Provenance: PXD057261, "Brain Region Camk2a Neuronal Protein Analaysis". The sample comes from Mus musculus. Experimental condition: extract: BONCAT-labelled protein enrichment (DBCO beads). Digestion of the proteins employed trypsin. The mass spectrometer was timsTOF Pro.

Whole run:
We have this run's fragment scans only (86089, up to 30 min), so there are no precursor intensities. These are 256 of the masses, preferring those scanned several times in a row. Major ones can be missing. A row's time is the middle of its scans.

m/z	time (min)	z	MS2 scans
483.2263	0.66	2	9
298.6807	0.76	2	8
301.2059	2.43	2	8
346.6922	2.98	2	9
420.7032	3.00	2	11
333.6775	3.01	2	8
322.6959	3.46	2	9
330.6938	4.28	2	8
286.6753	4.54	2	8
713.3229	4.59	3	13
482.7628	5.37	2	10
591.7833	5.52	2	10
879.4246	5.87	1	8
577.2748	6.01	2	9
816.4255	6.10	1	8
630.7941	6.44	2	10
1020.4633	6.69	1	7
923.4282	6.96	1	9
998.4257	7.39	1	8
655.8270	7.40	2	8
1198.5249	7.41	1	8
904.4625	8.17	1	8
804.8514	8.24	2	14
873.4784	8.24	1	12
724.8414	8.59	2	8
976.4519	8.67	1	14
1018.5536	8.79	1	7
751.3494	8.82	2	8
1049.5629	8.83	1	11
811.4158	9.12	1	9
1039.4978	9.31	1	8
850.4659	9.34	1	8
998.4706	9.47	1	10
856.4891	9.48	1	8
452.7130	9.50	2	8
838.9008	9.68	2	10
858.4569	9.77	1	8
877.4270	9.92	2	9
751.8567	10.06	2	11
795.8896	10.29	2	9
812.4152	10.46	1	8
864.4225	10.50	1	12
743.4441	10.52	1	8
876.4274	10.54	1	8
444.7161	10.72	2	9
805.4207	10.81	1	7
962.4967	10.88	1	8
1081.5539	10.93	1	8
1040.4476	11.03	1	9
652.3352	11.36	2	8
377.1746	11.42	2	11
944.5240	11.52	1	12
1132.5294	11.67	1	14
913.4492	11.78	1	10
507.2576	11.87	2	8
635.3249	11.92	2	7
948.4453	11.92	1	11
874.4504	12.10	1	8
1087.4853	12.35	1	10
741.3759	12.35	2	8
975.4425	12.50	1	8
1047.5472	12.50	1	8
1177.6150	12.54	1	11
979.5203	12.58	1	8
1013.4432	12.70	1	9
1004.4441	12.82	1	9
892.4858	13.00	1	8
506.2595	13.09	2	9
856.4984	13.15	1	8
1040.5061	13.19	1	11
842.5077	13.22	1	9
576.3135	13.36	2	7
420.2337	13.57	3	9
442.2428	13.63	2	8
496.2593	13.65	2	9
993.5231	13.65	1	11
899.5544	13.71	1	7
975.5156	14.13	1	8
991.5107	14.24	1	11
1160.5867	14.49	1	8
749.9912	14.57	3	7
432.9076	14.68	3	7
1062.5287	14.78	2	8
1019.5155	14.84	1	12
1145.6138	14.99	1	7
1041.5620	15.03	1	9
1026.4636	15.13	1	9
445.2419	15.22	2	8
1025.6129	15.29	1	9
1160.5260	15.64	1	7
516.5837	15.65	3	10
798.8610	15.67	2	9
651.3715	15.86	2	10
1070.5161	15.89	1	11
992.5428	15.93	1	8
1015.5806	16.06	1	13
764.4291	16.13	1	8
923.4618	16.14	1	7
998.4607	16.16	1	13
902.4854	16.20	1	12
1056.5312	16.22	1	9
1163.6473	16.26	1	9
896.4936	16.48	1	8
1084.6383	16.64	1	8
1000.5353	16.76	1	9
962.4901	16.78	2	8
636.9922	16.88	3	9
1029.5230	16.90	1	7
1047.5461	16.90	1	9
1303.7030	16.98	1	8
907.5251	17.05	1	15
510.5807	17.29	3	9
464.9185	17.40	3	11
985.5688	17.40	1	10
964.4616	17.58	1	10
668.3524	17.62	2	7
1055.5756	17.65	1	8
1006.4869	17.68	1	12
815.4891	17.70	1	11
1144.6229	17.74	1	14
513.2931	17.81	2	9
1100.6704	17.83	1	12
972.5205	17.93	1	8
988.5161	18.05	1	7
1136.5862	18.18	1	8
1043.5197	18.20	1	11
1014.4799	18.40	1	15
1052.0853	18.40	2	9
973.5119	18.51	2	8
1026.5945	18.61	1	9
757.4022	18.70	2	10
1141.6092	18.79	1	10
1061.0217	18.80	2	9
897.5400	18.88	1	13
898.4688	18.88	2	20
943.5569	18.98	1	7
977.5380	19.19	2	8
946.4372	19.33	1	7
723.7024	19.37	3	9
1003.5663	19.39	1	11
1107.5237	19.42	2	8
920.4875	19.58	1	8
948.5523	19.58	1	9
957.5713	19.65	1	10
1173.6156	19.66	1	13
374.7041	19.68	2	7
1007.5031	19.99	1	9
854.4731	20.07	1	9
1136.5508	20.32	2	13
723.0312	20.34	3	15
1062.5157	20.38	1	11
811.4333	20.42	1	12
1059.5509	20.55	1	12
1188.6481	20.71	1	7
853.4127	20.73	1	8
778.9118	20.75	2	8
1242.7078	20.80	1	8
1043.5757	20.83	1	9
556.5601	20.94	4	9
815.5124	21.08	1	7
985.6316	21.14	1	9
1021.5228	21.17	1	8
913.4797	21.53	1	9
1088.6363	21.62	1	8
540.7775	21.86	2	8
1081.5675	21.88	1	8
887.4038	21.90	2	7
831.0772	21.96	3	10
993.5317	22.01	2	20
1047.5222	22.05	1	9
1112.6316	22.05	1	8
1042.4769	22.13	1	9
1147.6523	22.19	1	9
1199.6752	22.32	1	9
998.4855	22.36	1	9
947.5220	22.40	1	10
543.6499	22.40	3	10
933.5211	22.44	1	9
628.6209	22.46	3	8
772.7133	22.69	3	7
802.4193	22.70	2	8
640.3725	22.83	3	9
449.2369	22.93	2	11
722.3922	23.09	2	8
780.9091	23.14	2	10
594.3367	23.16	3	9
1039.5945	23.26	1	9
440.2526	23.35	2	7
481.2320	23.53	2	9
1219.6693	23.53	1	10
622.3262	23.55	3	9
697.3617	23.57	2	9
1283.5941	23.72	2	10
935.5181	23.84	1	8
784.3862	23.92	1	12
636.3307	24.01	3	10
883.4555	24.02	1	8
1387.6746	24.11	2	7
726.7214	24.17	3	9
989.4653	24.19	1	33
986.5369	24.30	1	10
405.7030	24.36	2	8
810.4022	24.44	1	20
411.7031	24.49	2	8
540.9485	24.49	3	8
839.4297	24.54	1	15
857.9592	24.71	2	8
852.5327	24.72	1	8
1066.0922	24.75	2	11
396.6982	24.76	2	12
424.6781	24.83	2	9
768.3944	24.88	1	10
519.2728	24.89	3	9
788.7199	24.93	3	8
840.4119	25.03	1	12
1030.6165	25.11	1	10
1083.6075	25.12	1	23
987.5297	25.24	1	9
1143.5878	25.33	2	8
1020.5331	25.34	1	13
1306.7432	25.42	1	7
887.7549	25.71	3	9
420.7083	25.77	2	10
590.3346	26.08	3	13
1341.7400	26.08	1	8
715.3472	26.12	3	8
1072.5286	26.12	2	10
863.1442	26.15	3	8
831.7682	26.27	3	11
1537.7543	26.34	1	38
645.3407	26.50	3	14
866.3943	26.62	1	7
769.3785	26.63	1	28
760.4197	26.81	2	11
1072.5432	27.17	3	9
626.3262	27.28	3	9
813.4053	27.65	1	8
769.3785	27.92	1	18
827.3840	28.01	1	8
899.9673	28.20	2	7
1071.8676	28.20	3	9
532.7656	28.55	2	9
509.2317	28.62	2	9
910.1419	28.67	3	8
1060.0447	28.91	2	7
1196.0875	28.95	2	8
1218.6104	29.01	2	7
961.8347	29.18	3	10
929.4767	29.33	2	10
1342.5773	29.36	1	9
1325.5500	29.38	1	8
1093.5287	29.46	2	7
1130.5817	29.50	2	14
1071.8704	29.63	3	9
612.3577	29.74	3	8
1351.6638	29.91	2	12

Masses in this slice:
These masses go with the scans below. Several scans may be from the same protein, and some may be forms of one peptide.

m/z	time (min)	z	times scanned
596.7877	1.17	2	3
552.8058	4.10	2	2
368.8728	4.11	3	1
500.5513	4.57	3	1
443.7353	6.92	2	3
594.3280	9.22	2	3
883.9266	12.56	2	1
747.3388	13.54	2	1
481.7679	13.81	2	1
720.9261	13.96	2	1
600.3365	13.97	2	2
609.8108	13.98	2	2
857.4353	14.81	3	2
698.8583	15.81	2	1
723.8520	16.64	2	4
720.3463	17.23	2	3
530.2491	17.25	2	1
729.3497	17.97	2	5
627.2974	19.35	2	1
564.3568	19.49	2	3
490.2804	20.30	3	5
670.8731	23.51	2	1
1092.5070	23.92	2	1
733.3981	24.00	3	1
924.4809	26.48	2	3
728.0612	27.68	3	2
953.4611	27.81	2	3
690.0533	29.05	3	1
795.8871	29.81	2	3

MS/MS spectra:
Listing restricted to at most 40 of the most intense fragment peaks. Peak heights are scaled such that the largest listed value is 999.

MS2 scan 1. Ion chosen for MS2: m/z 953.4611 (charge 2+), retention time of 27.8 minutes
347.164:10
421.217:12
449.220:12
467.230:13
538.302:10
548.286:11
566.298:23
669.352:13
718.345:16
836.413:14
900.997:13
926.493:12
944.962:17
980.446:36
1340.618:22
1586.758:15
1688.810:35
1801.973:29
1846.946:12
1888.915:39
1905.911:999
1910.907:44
Peak annotations:
347.164	y3 +DGR
718.345	y6 +ENK
980.446	y8 +FD
1340.618	y11 +FNV
1586.758	y13 +FV
467.230	b4
566.298	b5 +V
926.493	b8 +FNV
449.220	b4-H2O
548.286	b5-H2O
538.302	a5
944.962	precursor-NH3^2+
1905.911	precursor
Best hit: FATFVFNVFDENKDGR (90%)

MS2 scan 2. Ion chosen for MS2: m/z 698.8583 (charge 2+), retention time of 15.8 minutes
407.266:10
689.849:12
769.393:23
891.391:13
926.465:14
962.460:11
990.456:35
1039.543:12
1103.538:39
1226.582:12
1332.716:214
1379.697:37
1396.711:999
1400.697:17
Peak annotations:
407.266	y3 +LFK
891.391	b7
990.456	b8 +V
1103.538	b9 +L
1039.543	b9-CH4SO
962.460	a8
689.849	precursor-H2O^2+
1396.711	precursor
Best hit: REEIM(ox)ESVLFK (90%)

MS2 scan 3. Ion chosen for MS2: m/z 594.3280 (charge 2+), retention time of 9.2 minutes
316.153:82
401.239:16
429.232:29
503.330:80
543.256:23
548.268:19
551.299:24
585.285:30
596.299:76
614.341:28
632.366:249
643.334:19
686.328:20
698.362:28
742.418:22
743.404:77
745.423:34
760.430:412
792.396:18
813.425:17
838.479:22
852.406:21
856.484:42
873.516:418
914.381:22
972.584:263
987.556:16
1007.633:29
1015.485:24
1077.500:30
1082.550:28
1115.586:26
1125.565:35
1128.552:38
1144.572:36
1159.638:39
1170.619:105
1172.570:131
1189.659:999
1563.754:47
Peak annotations: none
Best hit: none found
A peptide near this m/z would explain some peaks: SEVLQESIRK, charge 2, m/z 594.83; its peaks: b3 316.153, b4 429.232, y4 503.330, y6 760.430, y7 873.516, y8 972.584

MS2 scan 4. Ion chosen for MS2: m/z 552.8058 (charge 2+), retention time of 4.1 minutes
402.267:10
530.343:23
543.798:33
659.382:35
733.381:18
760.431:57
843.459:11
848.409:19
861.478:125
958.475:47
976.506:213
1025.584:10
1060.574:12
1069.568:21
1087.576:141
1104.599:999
Peak annotations:
530.343	y4
659.382	y5 +E
760.431	y6 +T
861.478	y7 +T
976.506	y8 +D
543.798	precursor-H2O^2+
1104.599	precursor
Best hit: KDTTEQVRK (99%)

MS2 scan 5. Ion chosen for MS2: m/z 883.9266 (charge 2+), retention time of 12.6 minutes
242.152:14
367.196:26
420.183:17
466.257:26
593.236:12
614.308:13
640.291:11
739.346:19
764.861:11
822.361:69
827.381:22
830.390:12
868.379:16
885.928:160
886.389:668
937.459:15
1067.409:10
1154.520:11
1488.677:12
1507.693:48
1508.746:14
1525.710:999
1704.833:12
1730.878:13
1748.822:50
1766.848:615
Peak annotations:
937.459	y8
1525.710	y14
827.381	y15^2+ +Q
242.152	b2 +LQ
614.308	b6
830.390	b8 +SE
1507.693	y14-H2O
1766.848	precursor
Best hit: LQPSSTSESM(ox)DQLLSK (90%)

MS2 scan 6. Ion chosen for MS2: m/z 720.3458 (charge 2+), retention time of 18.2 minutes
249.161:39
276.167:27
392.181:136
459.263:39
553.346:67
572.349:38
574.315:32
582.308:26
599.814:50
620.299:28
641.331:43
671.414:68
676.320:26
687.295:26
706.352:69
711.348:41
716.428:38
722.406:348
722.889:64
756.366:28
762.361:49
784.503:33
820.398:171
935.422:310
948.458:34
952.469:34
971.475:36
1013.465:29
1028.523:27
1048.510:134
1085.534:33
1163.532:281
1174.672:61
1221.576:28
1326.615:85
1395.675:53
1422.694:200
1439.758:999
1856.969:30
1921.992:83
Peak annotations:
276.167	y2 +TR
706.352	y6
820.398	y7 +N
935.422	y8 +D
1048.510	y9 +L
1163.532	y10 +D
1326.615	y11 +Y
392.181	b3 +LYD
620.299	b5 +LD
249.161	a2
711.348	precursor-H2O^2+
Best hit: LYDLDND(-h2o)GYITR (80%)

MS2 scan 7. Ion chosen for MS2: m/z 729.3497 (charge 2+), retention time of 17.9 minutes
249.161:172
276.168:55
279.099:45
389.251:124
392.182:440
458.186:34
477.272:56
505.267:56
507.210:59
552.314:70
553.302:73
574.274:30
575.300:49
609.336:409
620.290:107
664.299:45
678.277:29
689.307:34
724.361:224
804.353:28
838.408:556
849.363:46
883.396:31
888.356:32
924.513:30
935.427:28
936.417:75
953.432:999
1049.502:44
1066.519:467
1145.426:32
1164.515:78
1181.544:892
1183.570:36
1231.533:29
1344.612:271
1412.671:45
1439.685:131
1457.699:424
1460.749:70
Peak annotations:
276.168	y2 +TR
389.251	y3 +I
552.314	y4 +Y
609.336	y5 +G
724.361	y6 +D
838.408	y7 +N
953.432	y8 +D
1066.519	y9 +L
1181.544	y10 +D
1344.612	y11 +Y
392.182	b3 +LYD
505.267	b4 +L
620.290	b5 +D
849.363	b7 +ND
935.427	y8-H2O
664.299	y11-NH3^2+
1164.515	b10-H2O
249.161	a2
477.272	a4
1457.699	precursor
279.099	internal YD
458.186	internal DLDN
507.210	internal YDLD
Best hit: LYDLDNDGYITR (99%)

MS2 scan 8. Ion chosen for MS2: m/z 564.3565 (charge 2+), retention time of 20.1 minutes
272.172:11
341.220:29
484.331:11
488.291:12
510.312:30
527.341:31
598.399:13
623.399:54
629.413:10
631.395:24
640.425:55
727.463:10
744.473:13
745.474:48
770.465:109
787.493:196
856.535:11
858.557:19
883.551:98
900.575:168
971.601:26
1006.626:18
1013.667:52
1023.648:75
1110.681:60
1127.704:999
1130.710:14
Peak annotations:
272.172	y2 +PR
527.341	y4 +VR
640.425	y5 +L
787.493	y6 +F
900.575	y7 +I
1013.667	y8 +I
341.220	b3 +NII
488.291	b4 +F
856.535	b7 +LVR
510.312	y4-NH3
623.399	y5-NH3
770.465	y6-NH3
883.551	y7-NH3
1127.704	precursor
Best hit: NIIFLVRPR (99%)

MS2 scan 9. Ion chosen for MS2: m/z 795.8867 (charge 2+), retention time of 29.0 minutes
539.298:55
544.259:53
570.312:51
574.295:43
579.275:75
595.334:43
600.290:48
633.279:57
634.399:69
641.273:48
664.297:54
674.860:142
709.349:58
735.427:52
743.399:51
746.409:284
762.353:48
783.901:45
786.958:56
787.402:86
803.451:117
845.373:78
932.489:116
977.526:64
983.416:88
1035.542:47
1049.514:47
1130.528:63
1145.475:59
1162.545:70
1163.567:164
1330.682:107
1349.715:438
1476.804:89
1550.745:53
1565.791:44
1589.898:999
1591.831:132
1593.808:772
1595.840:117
Peak annotations:
746.409	y6
932.489	y7 +W
1162.545	y9 +DD
544.259	b5
845.373	b7 +DW
641.273	b6-H2O
Best hit: SLDLDDWPM(ox)ELIK (90%)

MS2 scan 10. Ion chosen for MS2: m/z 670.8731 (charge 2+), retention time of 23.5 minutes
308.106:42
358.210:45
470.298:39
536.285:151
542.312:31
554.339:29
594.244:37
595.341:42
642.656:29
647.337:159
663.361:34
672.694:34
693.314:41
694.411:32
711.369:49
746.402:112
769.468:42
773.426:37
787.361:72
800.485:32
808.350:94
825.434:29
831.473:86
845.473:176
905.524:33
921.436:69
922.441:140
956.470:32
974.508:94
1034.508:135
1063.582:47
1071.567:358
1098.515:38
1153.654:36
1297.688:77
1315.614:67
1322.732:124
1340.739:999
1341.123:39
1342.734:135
Peak annotations:
647.337	y5
746.402	y6 +V
845.473	y7 +V
974.508	y8 +E
1071.567	y9 +P
536.285	y9^2+
595.341	b5
694.411	b6 +V
1340.739	precursor
Best hit: (fo)-LKPEVVEELTR (85%)

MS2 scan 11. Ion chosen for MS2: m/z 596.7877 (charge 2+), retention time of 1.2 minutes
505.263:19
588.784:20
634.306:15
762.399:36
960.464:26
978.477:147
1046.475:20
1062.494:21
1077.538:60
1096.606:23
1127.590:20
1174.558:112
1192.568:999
Peak annotations:
505.263	y4
634.306	y5 +E
762.399	y6 +K
978.477	y8 +SE
1077.538	y9 +V
1046.475	b9
960.464	y8-H2O
1192.568	precursor
Best hit: DVSEKEDKDK (99%)

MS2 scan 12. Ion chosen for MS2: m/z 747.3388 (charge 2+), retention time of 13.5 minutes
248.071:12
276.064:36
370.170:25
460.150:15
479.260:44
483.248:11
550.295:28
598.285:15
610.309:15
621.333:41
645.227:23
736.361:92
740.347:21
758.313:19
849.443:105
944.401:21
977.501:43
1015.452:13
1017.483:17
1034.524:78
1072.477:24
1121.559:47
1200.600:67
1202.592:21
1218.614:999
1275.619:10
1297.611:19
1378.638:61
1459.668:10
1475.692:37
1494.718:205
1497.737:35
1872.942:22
Peak annotations:
479.260	y4
550.295	y5 +A
621.333	y6 +A
736.361	y7 +D
849.443	y8 +L
977.501	y9 +Q
1034.524	y10 +G
1121.559	y11 +S
1218.614	y12 +P
1378.638	y13 +C(cam)
276.064	b2 +DC(cam)
460.150	b4 +PS
645.227	b6 +GQ
758.313	b7 +L
1200.600	y12-H2O
248.071	a2
370.170	internal PSGQ
598.285	internal PSGQLD
Best hit: DC(cam)PSGQLDAAGFQK (99%)

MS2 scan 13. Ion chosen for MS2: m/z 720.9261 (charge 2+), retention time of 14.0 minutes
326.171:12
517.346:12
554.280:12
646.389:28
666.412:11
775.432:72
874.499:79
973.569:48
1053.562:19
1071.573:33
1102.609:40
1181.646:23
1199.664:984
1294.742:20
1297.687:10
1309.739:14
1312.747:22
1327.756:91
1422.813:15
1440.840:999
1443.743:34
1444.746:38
Peak annotations:
517.346	y4
646.389	y5 +E
775.432	y6 +E
874.499	y7 +V
973.569	y8 +V
1102.609	y9 +E
1199.664	y10 +P
1327.756	y11 +K
1294.742	b11
1181.646	y10-H2O
1309.739	y11-H2O
1440.840	precursor
326.171	internal PEV
554.280	internal PEVVE
Best hit: LKPEVVEELTRK (99%)

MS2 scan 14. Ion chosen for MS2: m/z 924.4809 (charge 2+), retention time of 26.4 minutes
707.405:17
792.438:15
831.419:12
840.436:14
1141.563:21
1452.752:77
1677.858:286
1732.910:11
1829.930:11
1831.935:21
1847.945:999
Peak annotations:
792.438	y7
1141.563	y10 +SFD
1452.752	y13 +PTI
1677.858	y15 +PQ
707.405	b7
Best hit: GLPQPTISFDGIYANVR (90%)

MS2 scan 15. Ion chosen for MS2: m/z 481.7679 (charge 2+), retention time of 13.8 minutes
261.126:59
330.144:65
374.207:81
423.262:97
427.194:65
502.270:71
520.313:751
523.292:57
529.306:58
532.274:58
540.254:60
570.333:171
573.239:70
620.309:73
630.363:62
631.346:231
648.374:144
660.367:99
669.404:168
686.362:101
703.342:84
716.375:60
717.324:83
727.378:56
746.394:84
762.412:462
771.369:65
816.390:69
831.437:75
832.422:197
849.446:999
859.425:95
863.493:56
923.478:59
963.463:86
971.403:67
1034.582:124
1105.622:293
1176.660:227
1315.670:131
Peak annotations:
423.262	y3 +YIK
520.313	y4 +P
648.374	y5 +Q
762.412	y6 +N
849.446	y7 +S
703.342	b6
631.346	y5-NH3
831.437	y7-H2O
832.422	y7-NH3
261.126	internal PY
330.144	internal SNQ
374.207	internal PYI
427.194	internal SNQP
502.270	internal QPYI
Best hit: LSNQPYIK (99%)

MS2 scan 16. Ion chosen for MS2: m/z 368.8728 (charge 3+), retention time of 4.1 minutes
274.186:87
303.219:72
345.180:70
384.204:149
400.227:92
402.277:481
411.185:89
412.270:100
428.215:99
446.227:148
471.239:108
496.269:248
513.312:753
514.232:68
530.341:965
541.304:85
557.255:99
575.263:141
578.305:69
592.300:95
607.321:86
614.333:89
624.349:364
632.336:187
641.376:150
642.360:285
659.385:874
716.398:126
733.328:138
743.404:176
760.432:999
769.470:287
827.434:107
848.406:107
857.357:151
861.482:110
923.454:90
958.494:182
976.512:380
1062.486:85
The same neutral mass as scan 4, in a different charge state and at about the same time. Shared peaks include that scan's y4, y5, y6, y7 and y8.
Peak annotations:
303.219	y2 +RK
402.277	y3 +V
530.341	y4 +Q
659.385	y5 +E
760.432	y6 +T
861.482	y7 +T
976.512	y8 +D
345.180	b3 +KDT
446.227	b4 +T
575.263	b5 +E
958.494	b8 +QVR
513.312	y4-NH3
641.376	y5-H2O
642.360	y5-NH3
743.404	y6-NH3
428.215	b4-H2O
557.255	b5-H2O
471.239	b8-NH3^2+
Best hit: KDTTEQVRK (99%)

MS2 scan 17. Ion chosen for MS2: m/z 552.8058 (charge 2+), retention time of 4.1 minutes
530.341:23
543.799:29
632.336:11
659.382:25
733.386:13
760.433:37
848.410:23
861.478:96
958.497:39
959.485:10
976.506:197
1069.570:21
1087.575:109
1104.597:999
Same precursor as scan 4 and at about the same time. Shared peaks include that scan's y4, y5, y6, y7 and y8.
Peak annotations:
530.341	y4
659.382	y5 +E
760.433	y6 +T
861.478	y7 +T
976.506	y8 +D
958.497	b8
959.485	y8-NH3
543.799	precursor-H2O^2+
1104.597	precursor
Best hit: KDTTEQVRK (99%)

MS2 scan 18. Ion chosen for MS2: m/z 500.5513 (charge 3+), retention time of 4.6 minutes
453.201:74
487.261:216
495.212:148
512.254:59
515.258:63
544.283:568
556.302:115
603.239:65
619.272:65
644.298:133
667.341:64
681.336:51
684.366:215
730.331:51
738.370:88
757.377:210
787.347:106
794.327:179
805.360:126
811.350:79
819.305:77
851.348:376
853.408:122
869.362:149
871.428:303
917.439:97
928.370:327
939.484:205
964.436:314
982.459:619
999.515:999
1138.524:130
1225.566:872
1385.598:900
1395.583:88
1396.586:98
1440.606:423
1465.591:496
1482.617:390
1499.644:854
Peak annotations:
487.261	y4
544.283	y5 +G
681.336	y6 +H
738.370	y7 +G
512.254	y9^2+ +RE
1138.524	y10 +D
1225.566	y11 +S
1385.598	y12 +C(cam)
819.305	b7
1499.644	precursor
Best hit: NC(cam)SDREGHGPNTR (99%)

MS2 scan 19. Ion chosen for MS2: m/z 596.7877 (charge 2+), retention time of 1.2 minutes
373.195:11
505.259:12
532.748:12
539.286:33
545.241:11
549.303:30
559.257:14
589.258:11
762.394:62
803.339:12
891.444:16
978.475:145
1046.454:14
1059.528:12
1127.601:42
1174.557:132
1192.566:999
The same precursor as scan 11 and at about the same time. Recurring here: that scan's b9, y4, y6 and y8.
Peak annotations:
505.259	y4
762.394	y6 +KE
891.444	y7 +E
978.475	y8 +S
803.339	b7
1046.454	b9 +KD
373.195	y6-NH3^2+
1059.528	y9-H2O
1192.566	precursor
Best hit: DVSEKEDKDK (99%)

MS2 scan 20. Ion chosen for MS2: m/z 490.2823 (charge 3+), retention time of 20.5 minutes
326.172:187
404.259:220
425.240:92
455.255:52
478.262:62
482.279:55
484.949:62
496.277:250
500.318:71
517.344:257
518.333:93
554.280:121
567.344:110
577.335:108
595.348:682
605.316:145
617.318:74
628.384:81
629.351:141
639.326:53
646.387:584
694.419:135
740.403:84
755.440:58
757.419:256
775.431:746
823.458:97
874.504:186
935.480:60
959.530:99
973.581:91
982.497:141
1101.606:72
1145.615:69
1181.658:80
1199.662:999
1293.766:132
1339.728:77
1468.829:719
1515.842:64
Against scan 13, the neutral mass is about 27.99 Da heavier. Recurring here: scan 13's y4, y5, y6, y7, y8 and y10.
Peak annotations:
404.259	y3 +TRK
517.344	y4 +L
646.387	y5 +E
775.431	y6 +E
874.504	y7 +V
973.581	y8 +V
1199.662	y10 +PE
496.277	b4
595.348	b5 +V
694.419	b6 +V
823.458	b7 +E
500.318	y4-NH3
628.384	y5-H2O
629.351	y5-NH3
757.419	y6-H2O
1181.658	y10-H2O
478.262	b4-H2O
577.335	b5-H2O
935.480	b8-NH3
1468.829	precursor
326.172	internal PEV
425.240	internal PEVV
554.280	internal PEVVE
Best hit: (fo)-LKPEVVEELTRK (90%)

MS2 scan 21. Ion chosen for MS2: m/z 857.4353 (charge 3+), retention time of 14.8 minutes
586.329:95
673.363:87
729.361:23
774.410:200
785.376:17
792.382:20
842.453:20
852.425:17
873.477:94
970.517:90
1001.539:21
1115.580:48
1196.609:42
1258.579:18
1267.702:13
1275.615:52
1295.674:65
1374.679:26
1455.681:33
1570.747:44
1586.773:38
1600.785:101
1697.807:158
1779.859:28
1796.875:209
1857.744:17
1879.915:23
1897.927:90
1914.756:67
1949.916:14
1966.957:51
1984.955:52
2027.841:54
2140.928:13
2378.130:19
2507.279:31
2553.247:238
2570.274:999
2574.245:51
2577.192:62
Peak annotations:
586.329	y5
673.363	y6 +S
774.410	y7 +T
873.477	y8 +V
1001.539	y9 +Q
1115.580	y10 +N
1275.615	y11 +C(cam)
1374.679	y12 +V
1600.785	y14 +PE
842.453	b8
970.517	b10 +GA
1196.609	b12 +PE
1295.674	b13 +V
785.376	b15^2+ +C(cam)N
1697.807	b16 +Q
1796.875	b17 +V
1897.927	b18 +T
1984.955	b19 +S
1258.579	y11-NH3
792.382	y14-NH3^2+
1779.859	b17-NH3
1879.915	b18-H2O
1966.957	b19-H2O
2570.274	precursor
Best hit: LSRPGM(ox)ALGAPEVC(cam)NQVTSPQSVR (90%)

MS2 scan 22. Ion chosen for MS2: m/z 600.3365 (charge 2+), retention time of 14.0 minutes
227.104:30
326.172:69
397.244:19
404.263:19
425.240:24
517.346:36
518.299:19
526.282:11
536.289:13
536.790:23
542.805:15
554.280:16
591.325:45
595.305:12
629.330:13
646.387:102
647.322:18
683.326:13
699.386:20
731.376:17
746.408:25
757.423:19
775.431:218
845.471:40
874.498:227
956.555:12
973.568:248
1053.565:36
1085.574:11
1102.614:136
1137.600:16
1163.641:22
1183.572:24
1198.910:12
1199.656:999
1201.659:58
Against scan 13, this peptide measures about 241.18 Da lighter. Recurring here: that scan's y4, y5, y6, y7, y8 and y9. Shifted by that mass: scan 13's b11 to 1053.565 (b9 here).
Peak annotations:
404.263	y3 +TRK
517.346	y4 +L
646.387	y5 +E
775.431	y6 +E
874.498	y7 +V
973.568	y8 +V
1102.614	y9 +E
227.104	b2 +PE
326.172	b3 +V
425.240	b4 +V
554.280	b5 +E
683.326	b6 +E
1053.565	b9 +LTR
757.423	y6-H2O
956.555	y8-NH3
1085.574	y9-NH3
542.805	y9-H2O^2+
397.244	a4
591.325	precursor-H2O^2+
Best hit: PEVVEELTRK (99%)

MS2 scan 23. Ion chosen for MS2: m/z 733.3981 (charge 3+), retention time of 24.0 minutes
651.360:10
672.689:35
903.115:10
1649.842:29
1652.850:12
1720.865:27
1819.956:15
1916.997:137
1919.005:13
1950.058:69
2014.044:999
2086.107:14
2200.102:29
Peak annotations:
1649.842	y14
1720.865	y15 +A
1819.956	y16 +V
1916.997	y17 +P
2014.044	y18 +P
1950.058	y18-CH4SO
Best hit: LAPPVAPGKPQLDLFSC(cam)M(ox)LK (90%)

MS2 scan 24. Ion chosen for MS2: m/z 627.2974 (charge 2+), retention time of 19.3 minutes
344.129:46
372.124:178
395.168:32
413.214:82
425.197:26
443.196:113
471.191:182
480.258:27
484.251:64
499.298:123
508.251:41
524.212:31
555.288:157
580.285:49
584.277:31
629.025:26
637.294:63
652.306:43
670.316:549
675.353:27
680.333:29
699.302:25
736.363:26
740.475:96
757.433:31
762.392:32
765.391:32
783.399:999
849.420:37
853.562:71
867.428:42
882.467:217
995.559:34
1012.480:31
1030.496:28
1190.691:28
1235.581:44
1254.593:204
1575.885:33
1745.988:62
Peak annotations:
413.214	y3 +HEK
484.251	y4 +A
555.288	y5 +A
670.316	y6 +D
783.399	y7 +L
882.467	y8 +V
995.559	y9 +L
372.124	b3 +C(pyrocam)DL
471.191	b4 +V
584.277	b5 +L
699.302	b6 +D
652.306	y6-H2O
765.391	y7-H2O
344.129	a3
443.196	a4
395.168	internal DAAH
Best hit: C(pyrocam)DLVLDAAHEK (75%)

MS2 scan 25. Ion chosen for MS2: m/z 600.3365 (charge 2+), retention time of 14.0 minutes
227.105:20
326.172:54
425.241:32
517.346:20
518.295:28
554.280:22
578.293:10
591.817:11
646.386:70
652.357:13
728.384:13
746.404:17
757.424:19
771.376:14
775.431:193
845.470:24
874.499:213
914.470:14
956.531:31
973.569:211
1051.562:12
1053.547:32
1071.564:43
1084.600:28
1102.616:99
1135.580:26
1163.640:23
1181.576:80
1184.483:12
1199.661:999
The same precursor as scan 22 and at about the same time. Recurring here: scan 22's b5, b9, y4, y5, y6, y7, y8 and y9.
Peak annotations:
517.346	y4
646.386	y5 +E
775.431	y6 +E
874.499	y7 +V
973.569	y8 +V
1102.616	y9 +E
227.105	b2 +PE
326.172	b3 +V
425.241	b4 +V
554.280	b5 +E
1053.547	b9
757.424	y6-H2O
956.531	y8-NH3
1084.600	y9-H2O
591.817	precursor-NH3^2+
1199.661	precursor
Best hit: PEVVEELTRK (99%)

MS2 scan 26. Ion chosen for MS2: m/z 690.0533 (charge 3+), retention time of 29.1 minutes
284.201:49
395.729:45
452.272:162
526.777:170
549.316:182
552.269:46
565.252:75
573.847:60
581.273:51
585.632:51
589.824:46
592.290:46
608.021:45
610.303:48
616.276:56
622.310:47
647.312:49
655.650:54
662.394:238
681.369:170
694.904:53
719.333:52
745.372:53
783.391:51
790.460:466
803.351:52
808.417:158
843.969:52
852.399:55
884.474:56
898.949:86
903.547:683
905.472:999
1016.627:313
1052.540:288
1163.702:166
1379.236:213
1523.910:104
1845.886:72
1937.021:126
Peak annotations:
808.417	y6
905.472	y7 +P
1052.540	y8 +F
526.777	y8^2+
549.316	b5
662.394	b6 +L
790.460	b7 +Q
395.729	b7^2+
903.547	b8 +I
452.272	b8^2+
1016.627	b9 +I
1163.702	b10 +F
694.904	b12^2+ +PQ
843.969	y14-H2O^2+
573.847	b10-NH3^2+
Best hit: LHLQGLQIIFPQYLQEK (99%)

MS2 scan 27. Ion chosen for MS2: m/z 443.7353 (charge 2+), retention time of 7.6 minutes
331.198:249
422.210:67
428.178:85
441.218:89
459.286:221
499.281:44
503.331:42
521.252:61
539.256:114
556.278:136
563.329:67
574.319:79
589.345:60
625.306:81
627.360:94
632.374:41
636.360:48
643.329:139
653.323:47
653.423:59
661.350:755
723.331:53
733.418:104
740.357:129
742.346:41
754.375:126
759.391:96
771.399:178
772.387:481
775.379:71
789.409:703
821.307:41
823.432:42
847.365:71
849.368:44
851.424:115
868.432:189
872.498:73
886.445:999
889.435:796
Peak annotations:
331.198	y3 +PSK
459.286	y4 +K
574.319	y5 +D
661.350	y6 +S
789.409	y7 +Q
428.178	b4
556.278	b5 +K
653.323	b6 +P
740.357	b7 +S
771.399	y7-H2O
772.387	y7-NH3
723.331	b7-NH3
Best hit: PQSDKPSK (99%)

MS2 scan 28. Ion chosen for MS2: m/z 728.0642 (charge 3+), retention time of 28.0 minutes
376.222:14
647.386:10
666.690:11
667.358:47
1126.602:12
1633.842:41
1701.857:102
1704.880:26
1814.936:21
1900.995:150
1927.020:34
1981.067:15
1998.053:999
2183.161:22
Compared with scan 23, this peptide measures about 16.00 Da lighter. Shifted by that mass: that scan's y14 to 1633.842, y15 to 1704.880, y17 to 1900.995, y18 to 1998.053.
Peak annotations:
1633.842	y14
1704.880	y15 +A
1900.995	y17 +PV
1998.053	y18 +P
666.690	y18^3+
1981.067	y18-NH3
Best hit: LAPPVAPGKPQLDLFSC(cam)MLK (60%)

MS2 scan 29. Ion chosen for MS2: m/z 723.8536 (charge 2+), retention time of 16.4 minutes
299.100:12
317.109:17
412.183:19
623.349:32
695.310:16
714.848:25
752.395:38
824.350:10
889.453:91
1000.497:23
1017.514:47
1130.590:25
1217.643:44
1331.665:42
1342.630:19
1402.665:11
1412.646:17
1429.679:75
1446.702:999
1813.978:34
Peak annotations:
623.349	y5
752.395	y6 +E
889.453	y7 +H
1017.514	y8 +Q
1130.590	y9 +I
1217.643	y10 +S
1331.665	y11 +N
317.109	b3 +DNS
695.310	b6 +IQH
824.350	b7 +E
1000.497	y8-NH3
299.100	b3-H2O
412.183	b4-H2O
714.848	precursor-H2O^2+
1446.702	precursor
Best hit: DNSIQHEFSLTR (99%)

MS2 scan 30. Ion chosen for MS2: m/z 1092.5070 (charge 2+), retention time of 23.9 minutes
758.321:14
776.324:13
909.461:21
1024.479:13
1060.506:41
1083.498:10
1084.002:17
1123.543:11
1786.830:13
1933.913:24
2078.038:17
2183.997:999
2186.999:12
Peak annotations:
909.461	y7
1024.479	y8 +D
1123.543	y9 +V
1786.830	y15
1933.913	y16 +F
776.324	b6
758.321	b6-H2O
1060.506	precursor-CH4SO^2+
1083.498	precursor-H2O^2+
1084.002	precursor-NH3^2+
2183.997	precursor
Best hit: SYFSQYGEVVDC(cam)VIM(ox)KDK (90%)

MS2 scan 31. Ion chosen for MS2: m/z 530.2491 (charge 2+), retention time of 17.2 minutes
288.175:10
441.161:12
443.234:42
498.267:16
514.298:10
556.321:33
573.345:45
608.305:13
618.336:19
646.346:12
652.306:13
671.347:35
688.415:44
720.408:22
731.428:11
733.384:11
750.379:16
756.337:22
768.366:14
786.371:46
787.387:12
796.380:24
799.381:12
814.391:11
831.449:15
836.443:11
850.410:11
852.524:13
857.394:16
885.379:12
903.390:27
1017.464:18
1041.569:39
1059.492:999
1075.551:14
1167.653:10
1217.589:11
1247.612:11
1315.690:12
Peak annotations:
573.345	y4
756.337	b6
885.379	b7 +E
443.234	y3-NH3
556.321	y4-NH3
671.347	y5-NH3
786.371	y6-NH3
1059.492	precursor
Best hit: C(pyrocam)LDDLRER (40%)

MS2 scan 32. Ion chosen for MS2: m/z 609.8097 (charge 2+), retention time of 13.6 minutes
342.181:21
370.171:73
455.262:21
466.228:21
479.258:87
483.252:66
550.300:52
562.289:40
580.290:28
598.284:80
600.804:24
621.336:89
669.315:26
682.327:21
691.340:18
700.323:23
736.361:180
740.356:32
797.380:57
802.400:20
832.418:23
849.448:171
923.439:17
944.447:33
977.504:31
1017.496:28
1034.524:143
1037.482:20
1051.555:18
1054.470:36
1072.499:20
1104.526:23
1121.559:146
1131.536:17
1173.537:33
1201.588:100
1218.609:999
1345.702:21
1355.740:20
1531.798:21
Compared with scan 12, this peptide measures about 275.06 Da lighter. The peaks in common include scan 12's y4, y5, y6, y7, y8, y9, y10 and y11. Shifted by that mass: that scan's b6 to 370.171 (b4 here), b7 to 483.252 (b5 here).
Peak annotations:
479.258	y4
550.300	y5 +A
621.336	y6 +A
736.361	y7 +D
849.448	y8 +L
977.504	y9 +Q
1034.524	y10 +G
1121.559	y11 +S
370.171	b4
483.252	b5 +L
598.284	b6 +D
669.315	b7 +A
740.356	b8 +A
797.380	b9 +G
944.447	b10 +F
1072.499	b11 +Q
832.418	y8-NH3
1017.496	y10-NH3
1104.526	y11-NH3
466.228	b5-NH3
455.262	a5
600.804	precursor-H2O^2+
1218.609	precursor
Best hit: PSGQLDAAGFQK (99%)

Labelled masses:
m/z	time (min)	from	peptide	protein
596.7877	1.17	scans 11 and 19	DVSEKEDKDK	R3hdm2
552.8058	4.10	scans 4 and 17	KDTTEQVRK	Atxn2
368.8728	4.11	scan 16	KDTTEQVRK	Atxn2
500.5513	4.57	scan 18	NC(cam)SDREGHGPNTR	Atxn2
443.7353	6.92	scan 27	PQSDKPSK	Arpc3
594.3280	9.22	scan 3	unassigned	-
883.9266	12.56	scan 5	LQPSSTSESM(ox)DQLLSK	Atxn2
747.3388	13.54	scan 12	DC(cam)PSGQLDAAGFQK	Ncs1
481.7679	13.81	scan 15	LSNQPYIK	Thy1
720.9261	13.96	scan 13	LKPEVVEELTRK	Ncs1
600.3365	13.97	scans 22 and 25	PEVVEELTRK	Ncs1
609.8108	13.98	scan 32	PSGQLDAAGFQK	Ncs1
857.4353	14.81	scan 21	LSRPGM(ox)ALGAPEVC(cam)NQVTSPQSVR	R3hdm2
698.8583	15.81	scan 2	REEIM(ox)ESVLFK	Atxn2
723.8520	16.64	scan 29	DNSIQHEFSLTR	Thy1
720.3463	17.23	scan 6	LYDLDND(-h2o)GYITR (uncertain)	Ncs1, if the peptide is right
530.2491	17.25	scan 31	C(pyrocam)LDDLRER (only a guess)	Efl1, if the peptide is right
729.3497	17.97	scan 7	LYDLDNDGYITR	Ncs1
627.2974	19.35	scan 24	C(pyrocam)DLVLDAAHEK (uncertain)	Atxn2, if the peptide is right
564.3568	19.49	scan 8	NIIFLVRPR	Vps33a
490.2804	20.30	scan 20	(fo)-LKPEVVEELTRK	Ncs1
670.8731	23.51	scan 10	(fo)-LKPEVVEELTR	Ncs1
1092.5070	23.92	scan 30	SYFSQYGEVVDC(cam)VIM(ox)KDK	Dazap1
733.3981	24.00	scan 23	LAPPVAPGKPQLDLFSC(cam)M(ox)LK	Brinp1
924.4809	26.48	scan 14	GLPQPTISFDGIYANVR	Atxn2
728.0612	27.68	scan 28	LAPPVAPGKPQLDLFSC(cam)MLK (uncertain)	Brinp1, if the peptide is right
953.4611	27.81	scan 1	FATFVFNVFDENKDGR	Ncs1
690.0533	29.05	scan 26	LHLQGLQIIFPQYLQEK	Brinp1
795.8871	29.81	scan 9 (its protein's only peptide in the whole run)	SLDLDDWPM(ox)ELIK	Agap1 (rests on one peptide)

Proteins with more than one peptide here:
- Scans 1, 7, 10, 12, 13, 20, 22, 25 and 32: 7 peptides of Neuronal calcium sensor 1 (Ncs1, Q8BNY6). These scans cover residues 8-19, 37-50, 64-79 and 107-118 of its 190 residues. Scan 6 may belong here too.
- Scans 2, 4, 5, 14, 16, 17 and 18: 5 peptides of Ataxin-2 (Atxn2, O70305). These scans cover residues 221-237, 291-301, 446-458, 775-790 and 874-882 of its 1285 residues. Scan 24 may belong here too.
- Scans 11, 19 and 21: 2 peptides of R3H domain-containing protein 2 (R3hdm2, Q80TM6). These scans cover residues 119-128 and 405-428 of its 1044 residues.
- Scans 15 and 29: 2 peptides of Thy-1 membrane glycoprotein (Thy1, P01831). These scans cover residues 46-57 and 81-88 of its 162 residues.
- Scans 23 and 26: 2 peptides of BMP/retinoic acid-inducible neural-specific protein 1 (Brinp1, Q920P3). These scans cover residues 225-241 and 705-724 of its 760 residues. Scan 28 may belong here too.